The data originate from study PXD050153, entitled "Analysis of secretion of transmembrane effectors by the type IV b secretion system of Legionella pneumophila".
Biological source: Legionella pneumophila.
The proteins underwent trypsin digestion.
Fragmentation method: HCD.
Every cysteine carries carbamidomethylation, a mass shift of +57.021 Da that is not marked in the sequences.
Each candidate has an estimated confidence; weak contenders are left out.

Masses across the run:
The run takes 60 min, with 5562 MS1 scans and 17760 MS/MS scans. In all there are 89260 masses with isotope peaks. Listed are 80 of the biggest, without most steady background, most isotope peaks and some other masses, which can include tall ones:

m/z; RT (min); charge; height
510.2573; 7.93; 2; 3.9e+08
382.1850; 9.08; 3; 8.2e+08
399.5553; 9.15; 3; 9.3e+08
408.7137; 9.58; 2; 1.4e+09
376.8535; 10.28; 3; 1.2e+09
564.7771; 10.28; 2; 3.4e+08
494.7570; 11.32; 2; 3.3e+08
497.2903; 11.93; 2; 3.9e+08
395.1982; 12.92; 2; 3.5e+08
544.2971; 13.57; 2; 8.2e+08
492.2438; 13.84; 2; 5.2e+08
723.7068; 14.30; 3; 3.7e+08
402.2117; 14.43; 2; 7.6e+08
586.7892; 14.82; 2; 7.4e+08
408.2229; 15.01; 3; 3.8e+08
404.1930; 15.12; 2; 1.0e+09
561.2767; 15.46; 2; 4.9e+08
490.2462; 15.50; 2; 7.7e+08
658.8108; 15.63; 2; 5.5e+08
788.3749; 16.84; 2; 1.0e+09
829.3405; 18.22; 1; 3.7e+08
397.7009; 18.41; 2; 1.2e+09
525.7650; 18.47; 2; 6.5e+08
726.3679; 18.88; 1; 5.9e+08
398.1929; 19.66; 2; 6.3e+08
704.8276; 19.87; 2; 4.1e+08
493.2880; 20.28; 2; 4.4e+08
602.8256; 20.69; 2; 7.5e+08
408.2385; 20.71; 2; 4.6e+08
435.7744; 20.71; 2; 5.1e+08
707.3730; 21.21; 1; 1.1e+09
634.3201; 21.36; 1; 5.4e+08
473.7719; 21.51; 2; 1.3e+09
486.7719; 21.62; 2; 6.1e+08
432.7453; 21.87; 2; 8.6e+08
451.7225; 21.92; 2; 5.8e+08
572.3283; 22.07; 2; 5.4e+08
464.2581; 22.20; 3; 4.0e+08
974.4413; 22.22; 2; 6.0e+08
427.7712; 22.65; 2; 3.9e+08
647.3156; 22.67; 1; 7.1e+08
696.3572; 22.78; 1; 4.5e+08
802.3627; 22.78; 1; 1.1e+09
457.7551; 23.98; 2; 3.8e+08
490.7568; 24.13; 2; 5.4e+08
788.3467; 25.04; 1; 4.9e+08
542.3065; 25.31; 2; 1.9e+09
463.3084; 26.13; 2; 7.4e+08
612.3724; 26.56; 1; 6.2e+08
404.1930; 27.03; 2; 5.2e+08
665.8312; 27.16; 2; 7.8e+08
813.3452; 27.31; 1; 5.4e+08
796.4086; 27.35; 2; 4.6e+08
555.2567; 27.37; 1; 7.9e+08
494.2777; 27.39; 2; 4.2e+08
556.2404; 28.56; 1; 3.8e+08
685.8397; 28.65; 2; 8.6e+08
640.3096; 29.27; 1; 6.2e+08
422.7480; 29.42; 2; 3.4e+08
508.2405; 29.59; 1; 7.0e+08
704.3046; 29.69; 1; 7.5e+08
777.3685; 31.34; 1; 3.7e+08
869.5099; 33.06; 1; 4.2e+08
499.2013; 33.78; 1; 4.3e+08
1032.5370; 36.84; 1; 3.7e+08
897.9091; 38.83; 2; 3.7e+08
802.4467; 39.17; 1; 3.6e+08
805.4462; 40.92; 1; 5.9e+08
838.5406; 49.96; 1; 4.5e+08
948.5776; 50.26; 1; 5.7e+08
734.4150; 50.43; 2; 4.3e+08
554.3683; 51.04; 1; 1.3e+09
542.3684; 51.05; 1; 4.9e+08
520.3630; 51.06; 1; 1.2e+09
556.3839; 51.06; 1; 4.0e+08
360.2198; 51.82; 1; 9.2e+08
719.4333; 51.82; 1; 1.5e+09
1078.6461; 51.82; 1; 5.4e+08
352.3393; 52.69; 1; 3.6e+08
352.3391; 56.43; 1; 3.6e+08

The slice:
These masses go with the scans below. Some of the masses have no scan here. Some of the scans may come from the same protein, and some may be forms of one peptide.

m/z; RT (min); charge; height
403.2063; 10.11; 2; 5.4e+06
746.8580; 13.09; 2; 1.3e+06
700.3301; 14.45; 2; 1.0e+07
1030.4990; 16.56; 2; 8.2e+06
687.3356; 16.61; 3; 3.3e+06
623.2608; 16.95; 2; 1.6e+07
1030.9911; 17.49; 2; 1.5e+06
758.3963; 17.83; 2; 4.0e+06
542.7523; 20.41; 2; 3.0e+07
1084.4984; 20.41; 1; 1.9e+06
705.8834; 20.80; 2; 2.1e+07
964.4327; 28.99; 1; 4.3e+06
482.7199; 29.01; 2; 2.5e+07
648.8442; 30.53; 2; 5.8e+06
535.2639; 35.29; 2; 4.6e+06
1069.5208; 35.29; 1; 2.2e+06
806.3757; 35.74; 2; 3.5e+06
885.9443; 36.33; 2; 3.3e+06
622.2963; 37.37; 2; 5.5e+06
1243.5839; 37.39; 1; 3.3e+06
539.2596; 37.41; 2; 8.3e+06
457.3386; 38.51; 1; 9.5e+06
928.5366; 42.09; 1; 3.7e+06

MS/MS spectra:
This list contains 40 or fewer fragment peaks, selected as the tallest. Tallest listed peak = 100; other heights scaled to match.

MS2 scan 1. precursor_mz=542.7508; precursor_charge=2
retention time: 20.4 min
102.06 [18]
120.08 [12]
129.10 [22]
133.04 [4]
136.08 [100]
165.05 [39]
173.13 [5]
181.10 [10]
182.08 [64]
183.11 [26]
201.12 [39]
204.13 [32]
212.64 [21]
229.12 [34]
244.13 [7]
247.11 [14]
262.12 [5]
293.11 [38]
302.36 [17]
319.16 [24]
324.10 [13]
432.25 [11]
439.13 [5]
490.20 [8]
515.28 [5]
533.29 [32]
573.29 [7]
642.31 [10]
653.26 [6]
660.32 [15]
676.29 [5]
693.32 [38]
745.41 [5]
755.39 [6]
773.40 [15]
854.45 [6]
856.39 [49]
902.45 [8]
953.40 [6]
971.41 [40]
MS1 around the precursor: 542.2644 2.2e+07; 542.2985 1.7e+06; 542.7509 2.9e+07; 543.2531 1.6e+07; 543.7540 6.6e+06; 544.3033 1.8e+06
Proposed sequence: LDYCTLDGK, 0.99
Protein: Uncharacterized protein (JBJ86_11090, A0A131ML88)
Ions assigned:
y1-18	129.10
immonium C(cam)	133.04
immonium Y	136.08
a2	201.12
y2	204.13
b2	229.12
y3	319.16
internal YC	324.10
y4	432.25
internal DYC	439.13
internal CTLD	490.20
y5-18	515.28
y5	533.29
b5	653.26
y6-17	676.29
y6	693.32
y7	856.39
y8-18	953.40
y8	971.41

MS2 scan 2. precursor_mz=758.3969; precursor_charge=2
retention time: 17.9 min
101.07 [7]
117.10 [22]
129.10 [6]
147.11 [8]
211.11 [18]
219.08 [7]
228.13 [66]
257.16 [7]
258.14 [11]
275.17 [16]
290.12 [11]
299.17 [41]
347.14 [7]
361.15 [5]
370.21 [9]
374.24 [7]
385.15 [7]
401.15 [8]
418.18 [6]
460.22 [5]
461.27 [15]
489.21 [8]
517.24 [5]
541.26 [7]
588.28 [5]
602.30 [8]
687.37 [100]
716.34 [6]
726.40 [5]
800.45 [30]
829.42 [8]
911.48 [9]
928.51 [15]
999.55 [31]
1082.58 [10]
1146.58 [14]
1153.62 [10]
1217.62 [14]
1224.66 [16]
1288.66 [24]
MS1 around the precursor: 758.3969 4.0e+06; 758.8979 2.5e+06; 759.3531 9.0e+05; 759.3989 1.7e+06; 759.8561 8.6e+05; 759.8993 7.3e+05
Proposed sequence: VQAAM(+15.99)AQLPESVQK, 0.99
Protein: Efflux pump membrane transporter (JBJ86_00030, A0AAN5PCV6)
Ions assigned:
immonium Q	101.07
y1-18	129.10
y1	147.11
b2-17	211.11
internal AM(+15.99)	219.08
b2	228.13
y2-18	257.16
y2-17	258.14
y2	275.17
internal AAM(+15.99)	290.12
b3	299.17
internal M(+15.99)AQ	347.14
internal AAM(+15.99)A	361.15
b4	370.21
y3	374.24
internal QAAM(+15.99)	418.18
internal M(+15.99)AQL	460.22
y4	461.27
b5	517.24
internal PESVQ	541.26
b6	588.28
y6	687.37
b7	716.34
precursor-64^2	726.40
y7	800.45
b8	829.42
y8-17	911.48
y8	928.51
y9	999.55
y10-64	1082.58
y10	1146.58
y11-64	1153.62
y11	1217.62
y12-64	1224.66
y12	1288.66

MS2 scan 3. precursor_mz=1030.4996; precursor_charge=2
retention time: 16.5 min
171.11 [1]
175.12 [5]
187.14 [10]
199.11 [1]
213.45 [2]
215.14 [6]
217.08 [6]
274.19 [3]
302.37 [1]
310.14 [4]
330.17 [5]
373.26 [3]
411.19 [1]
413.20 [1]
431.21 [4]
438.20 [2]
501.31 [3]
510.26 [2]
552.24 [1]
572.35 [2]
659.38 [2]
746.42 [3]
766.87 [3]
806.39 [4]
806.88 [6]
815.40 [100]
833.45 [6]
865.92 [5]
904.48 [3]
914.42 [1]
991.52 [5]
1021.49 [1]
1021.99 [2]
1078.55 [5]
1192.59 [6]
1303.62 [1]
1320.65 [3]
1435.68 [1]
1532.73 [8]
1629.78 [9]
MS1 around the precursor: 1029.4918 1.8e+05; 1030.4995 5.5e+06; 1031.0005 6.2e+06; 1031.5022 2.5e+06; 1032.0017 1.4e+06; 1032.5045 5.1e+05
Proposed sequence: TIDTPPDQNSSASSSAQVVR, 0.99
Protein: Efflux pump membrane transporter (JBJ86_00030, A0AAN5PCV6)
Ions assigned:
internal TP-28	171.11
y1	175.12
a2	187.14
internal TP	199.11
b2	215.14
internal DT	217.08
y2	274.19
internal PPD	310.14
b3	330.17
y3	373.26
internal DTPP	411.19
b4-18	413.20
b4	431.21
internal PPDQ	438.20
y4	501.31
b5-18	510.26
internal PPDQN	552.24
y5	572.35
y6	659.38
y7	746.42
y15^2	766.87
y16-18^2	806.39
y16-17^2	806.88
y16^2	815.40
y8	833.45
y17^2	865.92
y9	904.48
y18-18^2	914.42
y10	991.52
precursor-18^2	1021.49
precursor-17^2	1021.99
y11	1078.55
y12	1192.59
y13-17	1303.62
y13	1320.65
y14	1435.68
y15	1532.73
y16	1629.78

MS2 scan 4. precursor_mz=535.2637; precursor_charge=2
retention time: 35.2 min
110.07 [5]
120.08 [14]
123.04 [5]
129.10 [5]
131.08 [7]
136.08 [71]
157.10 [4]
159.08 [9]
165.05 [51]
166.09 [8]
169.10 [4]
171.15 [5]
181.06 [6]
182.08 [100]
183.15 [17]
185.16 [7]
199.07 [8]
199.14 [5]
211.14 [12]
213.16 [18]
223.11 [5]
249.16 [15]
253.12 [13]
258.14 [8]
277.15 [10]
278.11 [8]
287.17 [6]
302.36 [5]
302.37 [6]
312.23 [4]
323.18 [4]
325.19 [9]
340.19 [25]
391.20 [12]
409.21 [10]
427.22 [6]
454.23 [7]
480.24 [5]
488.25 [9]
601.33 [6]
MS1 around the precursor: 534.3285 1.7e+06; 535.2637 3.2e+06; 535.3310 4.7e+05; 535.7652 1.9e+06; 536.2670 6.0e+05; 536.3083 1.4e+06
Proposed sequence: IYNPIESAY, 0.99
Protein: Efflux pump membrane transporter (JBJ86_00030, A0AAN5PCV6)
Ions assigned:
internal SA-28	131.08
immonium Y	136.08
internal SA	159.08
y1	182.08
internal PI-28	183.15
internal PI	211.14
a2	249.16
y2	253.12
b2	277.15
internal YN	278.11
internal NPI	325.19
internal PIE	340.19
b3	391.20
internal PIES	427.22
internal NPIE	454.23
b4	488.25
b5	601.33

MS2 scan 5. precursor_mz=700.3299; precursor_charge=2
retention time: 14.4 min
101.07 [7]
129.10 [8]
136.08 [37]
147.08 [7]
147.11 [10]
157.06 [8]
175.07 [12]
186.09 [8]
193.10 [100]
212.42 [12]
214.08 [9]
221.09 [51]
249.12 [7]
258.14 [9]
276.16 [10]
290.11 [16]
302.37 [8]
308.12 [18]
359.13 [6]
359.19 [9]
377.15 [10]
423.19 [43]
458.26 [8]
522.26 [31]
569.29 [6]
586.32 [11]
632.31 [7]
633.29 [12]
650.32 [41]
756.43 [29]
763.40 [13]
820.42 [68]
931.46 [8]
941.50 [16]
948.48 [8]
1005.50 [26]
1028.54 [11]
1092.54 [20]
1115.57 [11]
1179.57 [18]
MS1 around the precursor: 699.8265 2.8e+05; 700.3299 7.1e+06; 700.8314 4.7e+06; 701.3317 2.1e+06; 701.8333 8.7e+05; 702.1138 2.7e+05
Proposed sequence: GYSSGQGIQVM(+15.99)EK, 0.99
Protein: Efflux pump membrane transporter (JBJ86_00030, A0AAN5PCV6)
Ions assigned:
immonium Q	101.07
y1-18	129.10
immonium Y	136.08
internal SS-28	147.08
y1	147.11
internal SS-18	157.06
internal SS	175.07
internal GQ	186.09
a2	193.10
b2	221.09
y2-18	258.14
y2	276.16
b3-18	290.11
b3	308.12
y3-64	359.19
b4-18	377.15
y3	423.19
y4-64	458.26
y4	522.26
y5-64	586.32
y5-18	632.31
y5-17	633.29
y5	650.32
y7-64	756.43
y6	763.40
y7	820.42
y8-17	931.46
y9-64	941.50
y8	948.48
y9	1005.50
y10-64	1028.54
y10	1092.54
y11-64	1115.57
y11	1179.57

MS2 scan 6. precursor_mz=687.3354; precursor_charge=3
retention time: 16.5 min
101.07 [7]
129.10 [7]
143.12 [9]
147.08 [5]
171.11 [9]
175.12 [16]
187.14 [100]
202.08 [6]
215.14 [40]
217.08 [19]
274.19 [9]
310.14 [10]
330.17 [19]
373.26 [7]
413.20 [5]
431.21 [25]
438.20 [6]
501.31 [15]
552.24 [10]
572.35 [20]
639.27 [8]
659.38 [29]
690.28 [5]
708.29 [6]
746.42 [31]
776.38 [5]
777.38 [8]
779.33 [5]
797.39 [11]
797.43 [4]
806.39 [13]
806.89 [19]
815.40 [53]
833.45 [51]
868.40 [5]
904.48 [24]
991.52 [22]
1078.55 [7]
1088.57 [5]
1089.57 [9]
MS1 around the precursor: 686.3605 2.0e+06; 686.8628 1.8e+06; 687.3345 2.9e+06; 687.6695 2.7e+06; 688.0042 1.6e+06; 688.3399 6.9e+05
The same neutral mass as scan 3, in a different charge state and at about the same time. Recurring here: scan 3's y5, y6, y7, y8, y9, y10, y11 and y16^2.
Proposed sequence: TIDTPPDQNSSASSSAQVVR, 0.99
Protein: Efflux pump membrane transporter (JBJ86_00030, A0AAN5PCV6)
Ions assigned:
immonium Q	101.07
y1	175.12
a2	187.14
internal NS	202.08
b2	215.14
internal DT	217.08
y2	274.19
internal PPD	310.14
b3	330.17
y3	373.26
b4-18	413.20
b4	431.21
internal PPDQ	438.20
y4	501.31
internal PPDQN	552.24
y5	572.35
internal PPDQNS	639.27
y6	659.38
y7	746.42
y16-18^2	806.39
y16-17^2	806.89
y16^2	815.40
y8	833.45
b8	868.40
y9	904.48
y10	991.52
y11	1078.55

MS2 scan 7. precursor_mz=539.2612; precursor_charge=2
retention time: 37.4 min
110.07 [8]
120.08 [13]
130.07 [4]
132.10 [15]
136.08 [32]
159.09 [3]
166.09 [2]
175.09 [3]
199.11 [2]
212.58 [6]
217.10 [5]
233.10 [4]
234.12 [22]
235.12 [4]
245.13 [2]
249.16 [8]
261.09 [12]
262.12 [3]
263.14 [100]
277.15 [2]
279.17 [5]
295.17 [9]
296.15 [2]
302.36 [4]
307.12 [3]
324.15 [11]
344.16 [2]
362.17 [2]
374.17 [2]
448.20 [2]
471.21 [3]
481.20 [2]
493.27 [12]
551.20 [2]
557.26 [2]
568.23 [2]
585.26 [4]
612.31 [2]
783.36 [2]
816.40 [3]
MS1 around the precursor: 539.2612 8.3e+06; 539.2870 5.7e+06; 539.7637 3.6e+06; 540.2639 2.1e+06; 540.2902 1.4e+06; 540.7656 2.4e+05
Proposed sequence: NFWHPTYL, 0.98
Protein: Uncharacterized protein (JBJ86_11090, A0A131ML88)
Ions assigned:
immonium H	110.07
immonium F	120.08
y1	132.10
immonium Y	136.08
immonium W	159.09
internal PT	199.11
a2	234.12
internal HP	235.12
b2	262.12
y2-18	277.15
y2	295.17
internal WH-28	296.15
internal WH	324.15
internal PTY-18	344.16
internal PTY	362.17
b3	448.20
internal FWH	471.21
y4	493.27
a4	557.26
b4-17	568.23
b4	585.26
y5-18	612.31
b6	783.36
y6	816.40

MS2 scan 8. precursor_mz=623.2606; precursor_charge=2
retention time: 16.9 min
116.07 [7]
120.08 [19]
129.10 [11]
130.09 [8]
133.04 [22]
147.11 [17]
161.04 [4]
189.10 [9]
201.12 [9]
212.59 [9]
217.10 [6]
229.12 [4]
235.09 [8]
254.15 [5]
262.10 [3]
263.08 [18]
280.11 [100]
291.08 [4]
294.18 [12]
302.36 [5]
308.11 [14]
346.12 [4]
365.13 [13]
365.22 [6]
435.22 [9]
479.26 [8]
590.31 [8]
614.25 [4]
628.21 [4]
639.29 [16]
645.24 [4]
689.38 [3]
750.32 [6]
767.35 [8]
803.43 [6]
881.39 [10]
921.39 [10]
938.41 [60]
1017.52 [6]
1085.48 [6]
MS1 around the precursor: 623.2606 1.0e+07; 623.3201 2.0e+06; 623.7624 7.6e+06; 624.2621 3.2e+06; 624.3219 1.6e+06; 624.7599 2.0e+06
Proposed sequence: CFGNQCNAFK, 0.99
Protein: Uncharacterized protein (JBJ86_11090, A0A131ML88)
Ions assigned:
immonium F	120.08
y1-18	129.10
y1-17	130.09
a1	133.04
y1	147.11
a2	280.11
y2	294.18
b2	308.11
internal CNA	346.12
b3	365.13
y3	365.22
y4	479.26
precursor-18^2	614.25
y5	639.29
y6-17	750.32
y6	767.35
y7	881.39
y8-17	921.39
y8	938.41
y9	1085.48

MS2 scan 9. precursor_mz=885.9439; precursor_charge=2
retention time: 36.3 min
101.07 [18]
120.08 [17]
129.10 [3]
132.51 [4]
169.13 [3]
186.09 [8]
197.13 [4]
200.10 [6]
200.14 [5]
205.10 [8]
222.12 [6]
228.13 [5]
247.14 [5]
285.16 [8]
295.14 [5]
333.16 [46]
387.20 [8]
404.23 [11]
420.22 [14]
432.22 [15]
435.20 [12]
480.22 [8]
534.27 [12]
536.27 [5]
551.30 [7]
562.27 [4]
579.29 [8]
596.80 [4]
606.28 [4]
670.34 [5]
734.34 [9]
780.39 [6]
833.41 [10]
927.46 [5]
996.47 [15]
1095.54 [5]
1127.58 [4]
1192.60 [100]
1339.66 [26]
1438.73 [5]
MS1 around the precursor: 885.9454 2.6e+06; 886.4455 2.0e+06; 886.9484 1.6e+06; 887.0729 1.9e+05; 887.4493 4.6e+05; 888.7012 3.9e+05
Proposed sequence: FGQVFPVYVQADASSR, 0.99
Protein: Efflux pump membrane transporter (JBJ86_00030, A0AAN5PCV6)
Ions assigned:
immonium Q	101.07
immonium F	120.08
internal PV-28	169.13
internal GQ	186.09
internal PV	197.13
internal QA	200.10
internal QV-28	200.14
b2	205.10
internal QV	228.13
internal VF	247.14
internal GQV	285.16
b3	333.16
a4	404.23
y4	420.22
b4	432.22
a5	551.30
b5-17	562.27
b5	579.29
y11^2	596.80
y6	606.28
y12^2	670.34
y7	734.34
y8	833.41
y9	996.47
y10	1095.54
y11	1192.60
y12	1339.66
y13	1438.73

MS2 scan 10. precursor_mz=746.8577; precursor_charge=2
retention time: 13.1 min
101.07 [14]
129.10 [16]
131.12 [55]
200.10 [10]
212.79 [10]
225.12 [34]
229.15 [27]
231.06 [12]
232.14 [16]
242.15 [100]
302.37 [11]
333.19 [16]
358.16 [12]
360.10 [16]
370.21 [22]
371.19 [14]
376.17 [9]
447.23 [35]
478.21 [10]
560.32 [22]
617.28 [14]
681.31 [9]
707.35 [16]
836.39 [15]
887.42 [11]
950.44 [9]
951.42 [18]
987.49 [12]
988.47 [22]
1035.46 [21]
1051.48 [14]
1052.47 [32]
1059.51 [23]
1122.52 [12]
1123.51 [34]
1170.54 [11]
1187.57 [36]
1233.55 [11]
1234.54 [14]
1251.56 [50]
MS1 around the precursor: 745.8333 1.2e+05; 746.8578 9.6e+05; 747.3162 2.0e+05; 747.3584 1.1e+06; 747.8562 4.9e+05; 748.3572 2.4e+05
Proposed sequence: LQQATDQ(+0.98)M(+15.99)INTGR, 0.98
Protein: Efflux pump membrane transporter (JBJ86_00030, A0AAN5PCV6)
Ions assigned:
immonium Q	101.07
internal QA	200.10
b2-17	225.12
y2	232.14
b2	242.15
y3	333.19
b3	370.21
y4	447.23
y5	560.32
y11-18^2	617.28
y12-18^2	681.31
y6	707.35
y7	836.39
y8-64	887.42
y8	951.42
y9-64	988.47
y9	1052.47
y10-64	1059.51
y10	1123.51
y11-64	1187.57
y11-18	1233.55
y11-17	1234.54
y11	1251.56

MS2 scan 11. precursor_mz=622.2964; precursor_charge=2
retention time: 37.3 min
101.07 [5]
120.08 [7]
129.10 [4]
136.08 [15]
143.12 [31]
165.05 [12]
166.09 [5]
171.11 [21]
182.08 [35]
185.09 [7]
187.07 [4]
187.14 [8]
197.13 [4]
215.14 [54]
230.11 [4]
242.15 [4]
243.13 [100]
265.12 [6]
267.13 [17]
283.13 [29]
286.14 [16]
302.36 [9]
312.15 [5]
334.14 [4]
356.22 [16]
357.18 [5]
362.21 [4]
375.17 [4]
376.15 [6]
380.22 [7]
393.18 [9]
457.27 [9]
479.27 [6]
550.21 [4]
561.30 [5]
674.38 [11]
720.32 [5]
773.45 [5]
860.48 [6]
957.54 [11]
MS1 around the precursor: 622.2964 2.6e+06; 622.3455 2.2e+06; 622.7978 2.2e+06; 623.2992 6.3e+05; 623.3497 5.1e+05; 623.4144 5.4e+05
Proposed sequence: VADAFDTLQTY, 0.99
Protein: Efflux pump membrane transporter (JBJ86_00030, A0AAN5PCV6)
Ions assigned:
immonium Q	101.07
immonium F	120.08
immonium Y	136.08
a2	143.12
b2	171.11
y1	182.08
y2-18	265.12
y2	283.13
b3	286.14
internal DAF	334.14
b4	357.18
y3-18	393.18
b7	720.32

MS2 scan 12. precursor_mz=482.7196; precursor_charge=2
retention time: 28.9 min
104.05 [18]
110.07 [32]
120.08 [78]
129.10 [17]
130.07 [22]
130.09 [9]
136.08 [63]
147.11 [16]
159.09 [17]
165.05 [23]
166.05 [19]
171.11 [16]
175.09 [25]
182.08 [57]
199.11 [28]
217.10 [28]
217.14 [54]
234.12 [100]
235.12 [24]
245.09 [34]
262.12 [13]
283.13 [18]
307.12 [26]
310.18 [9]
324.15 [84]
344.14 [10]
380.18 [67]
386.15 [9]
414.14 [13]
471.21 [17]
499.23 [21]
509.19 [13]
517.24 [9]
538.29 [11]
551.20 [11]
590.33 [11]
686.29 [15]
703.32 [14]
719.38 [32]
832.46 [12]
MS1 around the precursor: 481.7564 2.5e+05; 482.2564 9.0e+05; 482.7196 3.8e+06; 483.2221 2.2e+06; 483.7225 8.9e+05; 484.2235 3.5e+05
Compared with scan 7, this peptide measures about 113.08 Da lighter. Shared peaks include that scan's b2. Moved by the same mass: scan 7's y2 to 182.08 (y1 here), y4 to 380.18 (y3 here), y6 to 703.32 (y5 here).
Proposed sequence: NFWHPTY, 0.99
Protein: Uncharacterized protein (JBJ86_11090, A0A131ML88)
Ions assigned:
immonium H	110.07
immonium F	120.08
immonium Y	136.08
immonium W	159.09
internal PT-28	171.11
y1	182.08
internal PT	199.11
a2	234.12
internal HP	235.12
b2-17	245.09
b2	262.12
y2	283.13
internal WH	324.15
y3	380.18
internal FWH	471.21
y4-18	499.23
y4	517.24
y5	703.32

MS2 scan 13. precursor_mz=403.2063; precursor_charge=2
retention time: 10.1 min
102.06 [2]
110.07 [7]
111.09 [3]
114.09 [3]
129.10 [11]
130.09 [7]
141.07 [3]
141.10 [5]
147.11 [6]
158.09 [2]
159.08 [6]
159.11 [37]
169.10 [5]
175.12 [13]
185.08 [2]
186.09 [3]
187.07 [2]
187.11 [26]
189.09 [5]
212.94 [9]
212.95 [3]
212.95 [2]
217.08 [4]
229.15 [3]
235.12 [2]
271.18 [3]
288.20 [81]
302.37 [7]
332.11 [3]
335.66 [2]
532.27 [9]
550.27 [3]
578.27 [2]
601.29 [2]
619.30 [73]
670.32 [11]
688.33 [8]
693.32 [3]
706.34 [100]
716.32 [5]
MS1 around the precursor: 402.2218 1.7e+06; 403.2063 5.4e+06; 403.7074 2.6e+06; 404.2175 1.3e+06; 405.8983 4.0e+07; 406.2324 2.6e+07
Proposed sequence: VSSEDLR, 0.95
Protein: Efflux pump membrane transporter (JBJ86_00030, A0AAN5PCV6)
Ions assigned:
immonium E	102.06
y1-17	158.09
a2	159.11
b2-18	169.10
y1	175.12
b2	187.11
internal SE-28	189.09
internal SE	217.08
y2-17	271.18
y2	288.20
internal SED	332.11
y4	532.27
y5-18	601.29
y5	619.30
y6-18	688.33
y6	706.34

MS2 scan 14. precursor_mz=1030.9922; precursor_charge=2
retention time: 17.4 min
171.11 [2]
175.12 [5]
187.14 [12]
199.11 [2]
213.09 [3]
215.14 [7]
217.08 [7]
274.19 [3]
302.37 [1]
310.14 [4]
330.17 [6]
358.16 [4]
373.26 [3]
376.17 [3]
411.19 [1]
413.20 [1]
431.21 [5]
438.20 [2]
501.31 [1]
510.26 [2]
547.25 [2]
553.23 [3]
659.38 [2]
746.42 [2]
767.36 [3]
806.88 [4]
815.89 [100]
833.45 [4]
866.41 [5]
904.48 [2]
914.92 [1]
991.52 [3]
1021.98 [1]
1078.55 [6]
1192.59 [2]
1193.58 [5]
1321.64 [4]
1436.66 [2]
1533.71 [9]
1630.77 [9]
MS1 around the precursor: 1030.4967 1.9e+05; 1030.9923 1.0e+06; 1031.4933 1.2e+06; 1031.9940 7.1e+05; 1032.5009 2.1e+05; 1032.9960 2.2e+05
Against scan 3, the neutral mass is about 0.99 Da heavier. Shared peaks include that scan's y3, y4, y6, y7, y8, y9, y10 and y11. Moved by the same mass, divided by the ion's charge: scan 3's y12 to 1193.58, y13 to 1321.64, y14 to 1436.66, y15 to 1533.71, y15^2 to 767.36.
Proposed sequence: TIDTPPDQN(+0.98)SSASSSAQVVR, 0.60 / TIDTPPDQ(+0.98)NSSASSSAQVVR, 0.40
Protein: Efflux pump membrane transporter (JBJ86_00030, A0AAN5PCV6)
Ions assigned (best match):
internal TP-28	171.11
y1	175.12
a2	187.14
internal TP	199.11
internal PD	213.09
b2	215.14
internal DT	217.08
y2	274.19
internal PPD	310.14
b3	330.17
y3	373.26
internal DTPP	411.19
b4-18	413.20
b4	431.21
internal PPDQ	438.20
y4	501.31
b5-18	510.26
internal PPDQN(+0.98)	553.23
y6	659.38
y7	746.42
y15^2	767.36
y16-18^2	806.88
y16^2	815.89
y8	833.45
y17^2	866.41
y9	904.48
y18-18^2	914.92
y10	991.52
precursor-18^2	1021.98
y11	1078.55
y12	1193.58
y13	1321.64
y14	1436.66
y15	1533.71
y16	1630.77

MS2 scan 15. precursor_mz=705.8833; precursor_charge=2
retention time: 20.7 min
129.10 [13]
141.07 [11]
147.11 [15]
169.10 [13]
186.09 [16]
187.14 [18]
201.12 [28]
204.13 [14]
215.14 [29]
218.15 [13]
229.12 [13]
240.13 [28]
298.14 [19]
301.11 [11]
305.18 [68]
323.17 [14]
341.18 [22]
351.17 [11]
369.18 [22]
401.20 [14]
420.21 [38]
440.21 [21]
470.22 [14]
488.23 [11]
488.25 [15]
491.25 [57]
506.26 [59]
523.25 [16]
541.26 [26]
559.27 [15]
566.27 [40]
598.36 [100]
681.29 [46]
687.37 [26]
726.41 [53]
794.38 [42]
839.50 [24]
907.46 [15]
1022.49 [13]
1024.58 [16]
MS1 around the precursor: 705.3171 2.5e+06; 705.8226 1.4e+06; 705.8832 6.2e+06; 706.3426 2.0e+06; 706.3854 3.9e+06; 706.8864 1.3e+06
Proposed sequence: EVSAGQLGAPPTVGK, 0.99
Protein: Efflux pump membrane transporter (JBJ86_00030, A0AAN5PCV6)
Ions assigned:
y1-18	129.10
y1	147.11
a2	201.12
y2	204.13
b2	229.12
b3-18	298.14
internal GAPP	323.17
b4-18	369.18
y6	598.36
y8	726.41
y9	839.50
y11	1024.58
Another precursor seems to contribute: GGADSNLIDGGYNR (2+, m/z 704.83): b3 186.09, b4 301.11, y5 566.27, y6 681.29, y7 794.38, y8 907.46

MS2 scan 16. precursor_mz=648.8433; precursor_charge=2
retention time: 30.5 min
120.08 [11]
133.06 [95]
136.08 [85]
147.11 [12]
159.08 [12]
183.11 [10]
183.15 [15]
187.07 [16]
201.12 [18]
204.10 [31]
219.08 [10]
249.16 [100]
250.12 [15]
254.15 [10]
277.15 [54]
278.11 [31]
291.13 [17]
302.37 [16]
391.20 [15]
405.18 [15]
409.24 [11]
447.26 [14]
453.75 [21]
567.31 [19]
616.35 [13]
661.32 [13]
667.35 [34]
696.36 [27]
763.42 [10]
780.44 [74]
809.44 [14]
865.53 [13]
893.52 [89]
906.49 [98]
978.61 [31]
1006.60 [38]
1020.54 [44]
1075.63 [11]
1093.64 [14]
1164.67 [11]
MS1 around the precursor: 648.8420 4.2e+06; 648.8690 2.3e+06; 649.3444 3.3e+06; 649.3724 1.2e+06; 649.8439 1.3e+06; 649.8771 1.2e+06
Against scan 4, the neutral mass is about 227.16 Da heavier. Recurring here: that scan's b2 and b3. Moved by the same mass: scan 4's y1 to 409.24 (y3 here).
Proposed sequence: IYNPIESAYVK, 0.99
Protein: Efflux pump membrane transporter (JBJ86_00030, A0AAN5PCV6)
Ions assigned:
immonium Y	136.08
y1	147.11
internal SA	159.08
a2	249.16
internal YN-28	250.12
b2	277.15
internal YN	278.11
b3	391.20
y3	409.24
y8^2	453.75
y5	567.31
internal PIESAY	661.32
y6	696.36
y7	809.44
y8	906.49
y9	1020.54

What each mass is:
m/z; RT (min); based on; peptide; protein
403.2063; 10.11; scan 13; VSSEDLR; Efflux pump membrane transporter (A0AAN5PCV6)
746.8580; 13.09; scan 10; LQQATDQ(+0.98)M(+15.99)INTGR; Efflux pump membrane transporter (A0AAN5PCV6)
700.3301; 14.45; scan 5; GYSSGQGIQVM(+15.99)EK; Efflux pump membrane transporter (A0AAN5PCV6)
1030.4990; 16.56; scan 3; TIDTPPDQNSSASSSAQVVR; Efflux pump membrane transporter (A0AAN5PCV6)
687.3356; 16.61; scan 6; TIDTPPDQNSSASSSAQVVR; Efflux pump membrane transporter (A0AAN5PCV6)
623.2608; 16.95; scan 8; CFGNQCNAFK; Uncharacterized protein (A0A131ML88)
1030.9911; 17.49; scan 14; TIDTPPDQN(+0.98)SSASSSAQVVR (site uncertain); Efflux pump membrane transporter (A0AAN5PCV6)
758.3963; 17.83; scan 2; VQAAM(+15.99)AQLPESVQK; Efflux pump membrane transporter (A0AAN5PCV6)
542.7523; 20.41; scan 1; LDYCTLDGK; Uncharacterized protein (A0A131ML88)
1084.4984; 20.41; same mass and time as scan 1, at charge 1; LDYCTLDGK; Uncharacterized protein (A0A131ML88)
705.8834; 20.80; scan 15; EVSAGQLGAPPTVGK; Efflux pump membrane transporter (A0AAN5PCV6)
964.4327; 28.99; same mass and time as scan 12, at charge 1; NFWHPTY; Uncharacterized protein (A0A131ML88)
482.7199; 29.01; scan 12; NFWHPTY; Uncharacterized protein (A0A131ML88)
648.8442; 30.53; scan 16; IYNPIESAYVK; Efflux pump membrane transporter (A0AAN5PCV6)
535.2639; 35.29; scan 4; IYNPIESAY; Efflux pump membrane transporter (A0AAN5PCV6)
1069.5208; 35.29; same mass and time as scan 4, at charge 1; IYNPIESAY; Efflux pump membrane transporter (A0AAN5PCV6)
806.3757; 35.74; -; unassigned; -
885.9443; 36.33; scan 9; FGQVFPVYVQADASSR; Efflux pump membrane transporter (A0AAN5PCV6)
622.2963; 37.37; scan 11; VADAFDTLQTY; Efflux pump membrane transporter (A0AAN5PCV6)
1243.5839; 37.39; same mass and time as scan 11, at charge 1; VADAFDTLQTY; Efflux pump membrane transporter (A0AAN5PCV6)
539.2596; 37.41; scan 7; NFWHPTYL; Uncharacterized protein (A0A131ML88)
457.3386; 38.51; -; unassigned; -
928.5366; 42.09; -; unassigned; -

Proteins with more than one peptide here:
- Scans 1, 7, 8 and 12: 4 peptides of Uncharacterized protein (JBJ86_11090, A0A131ML88). These scans cover residues 33-40, 44-52 and 182-191 of its 197 residues.
- Scans 2, 3, 4, 5, 6, 9, 10, 11, 13, 14, 15 and 16: 10 peptides of Efflux pump membrane transporter (JBJ86_00030, A0AAN5PCV6). These scans cover residues 112-125, 215-229, 255-274, 528-538, 705-717, 752-762, 774-796 and 843-855 of its 1050 residues.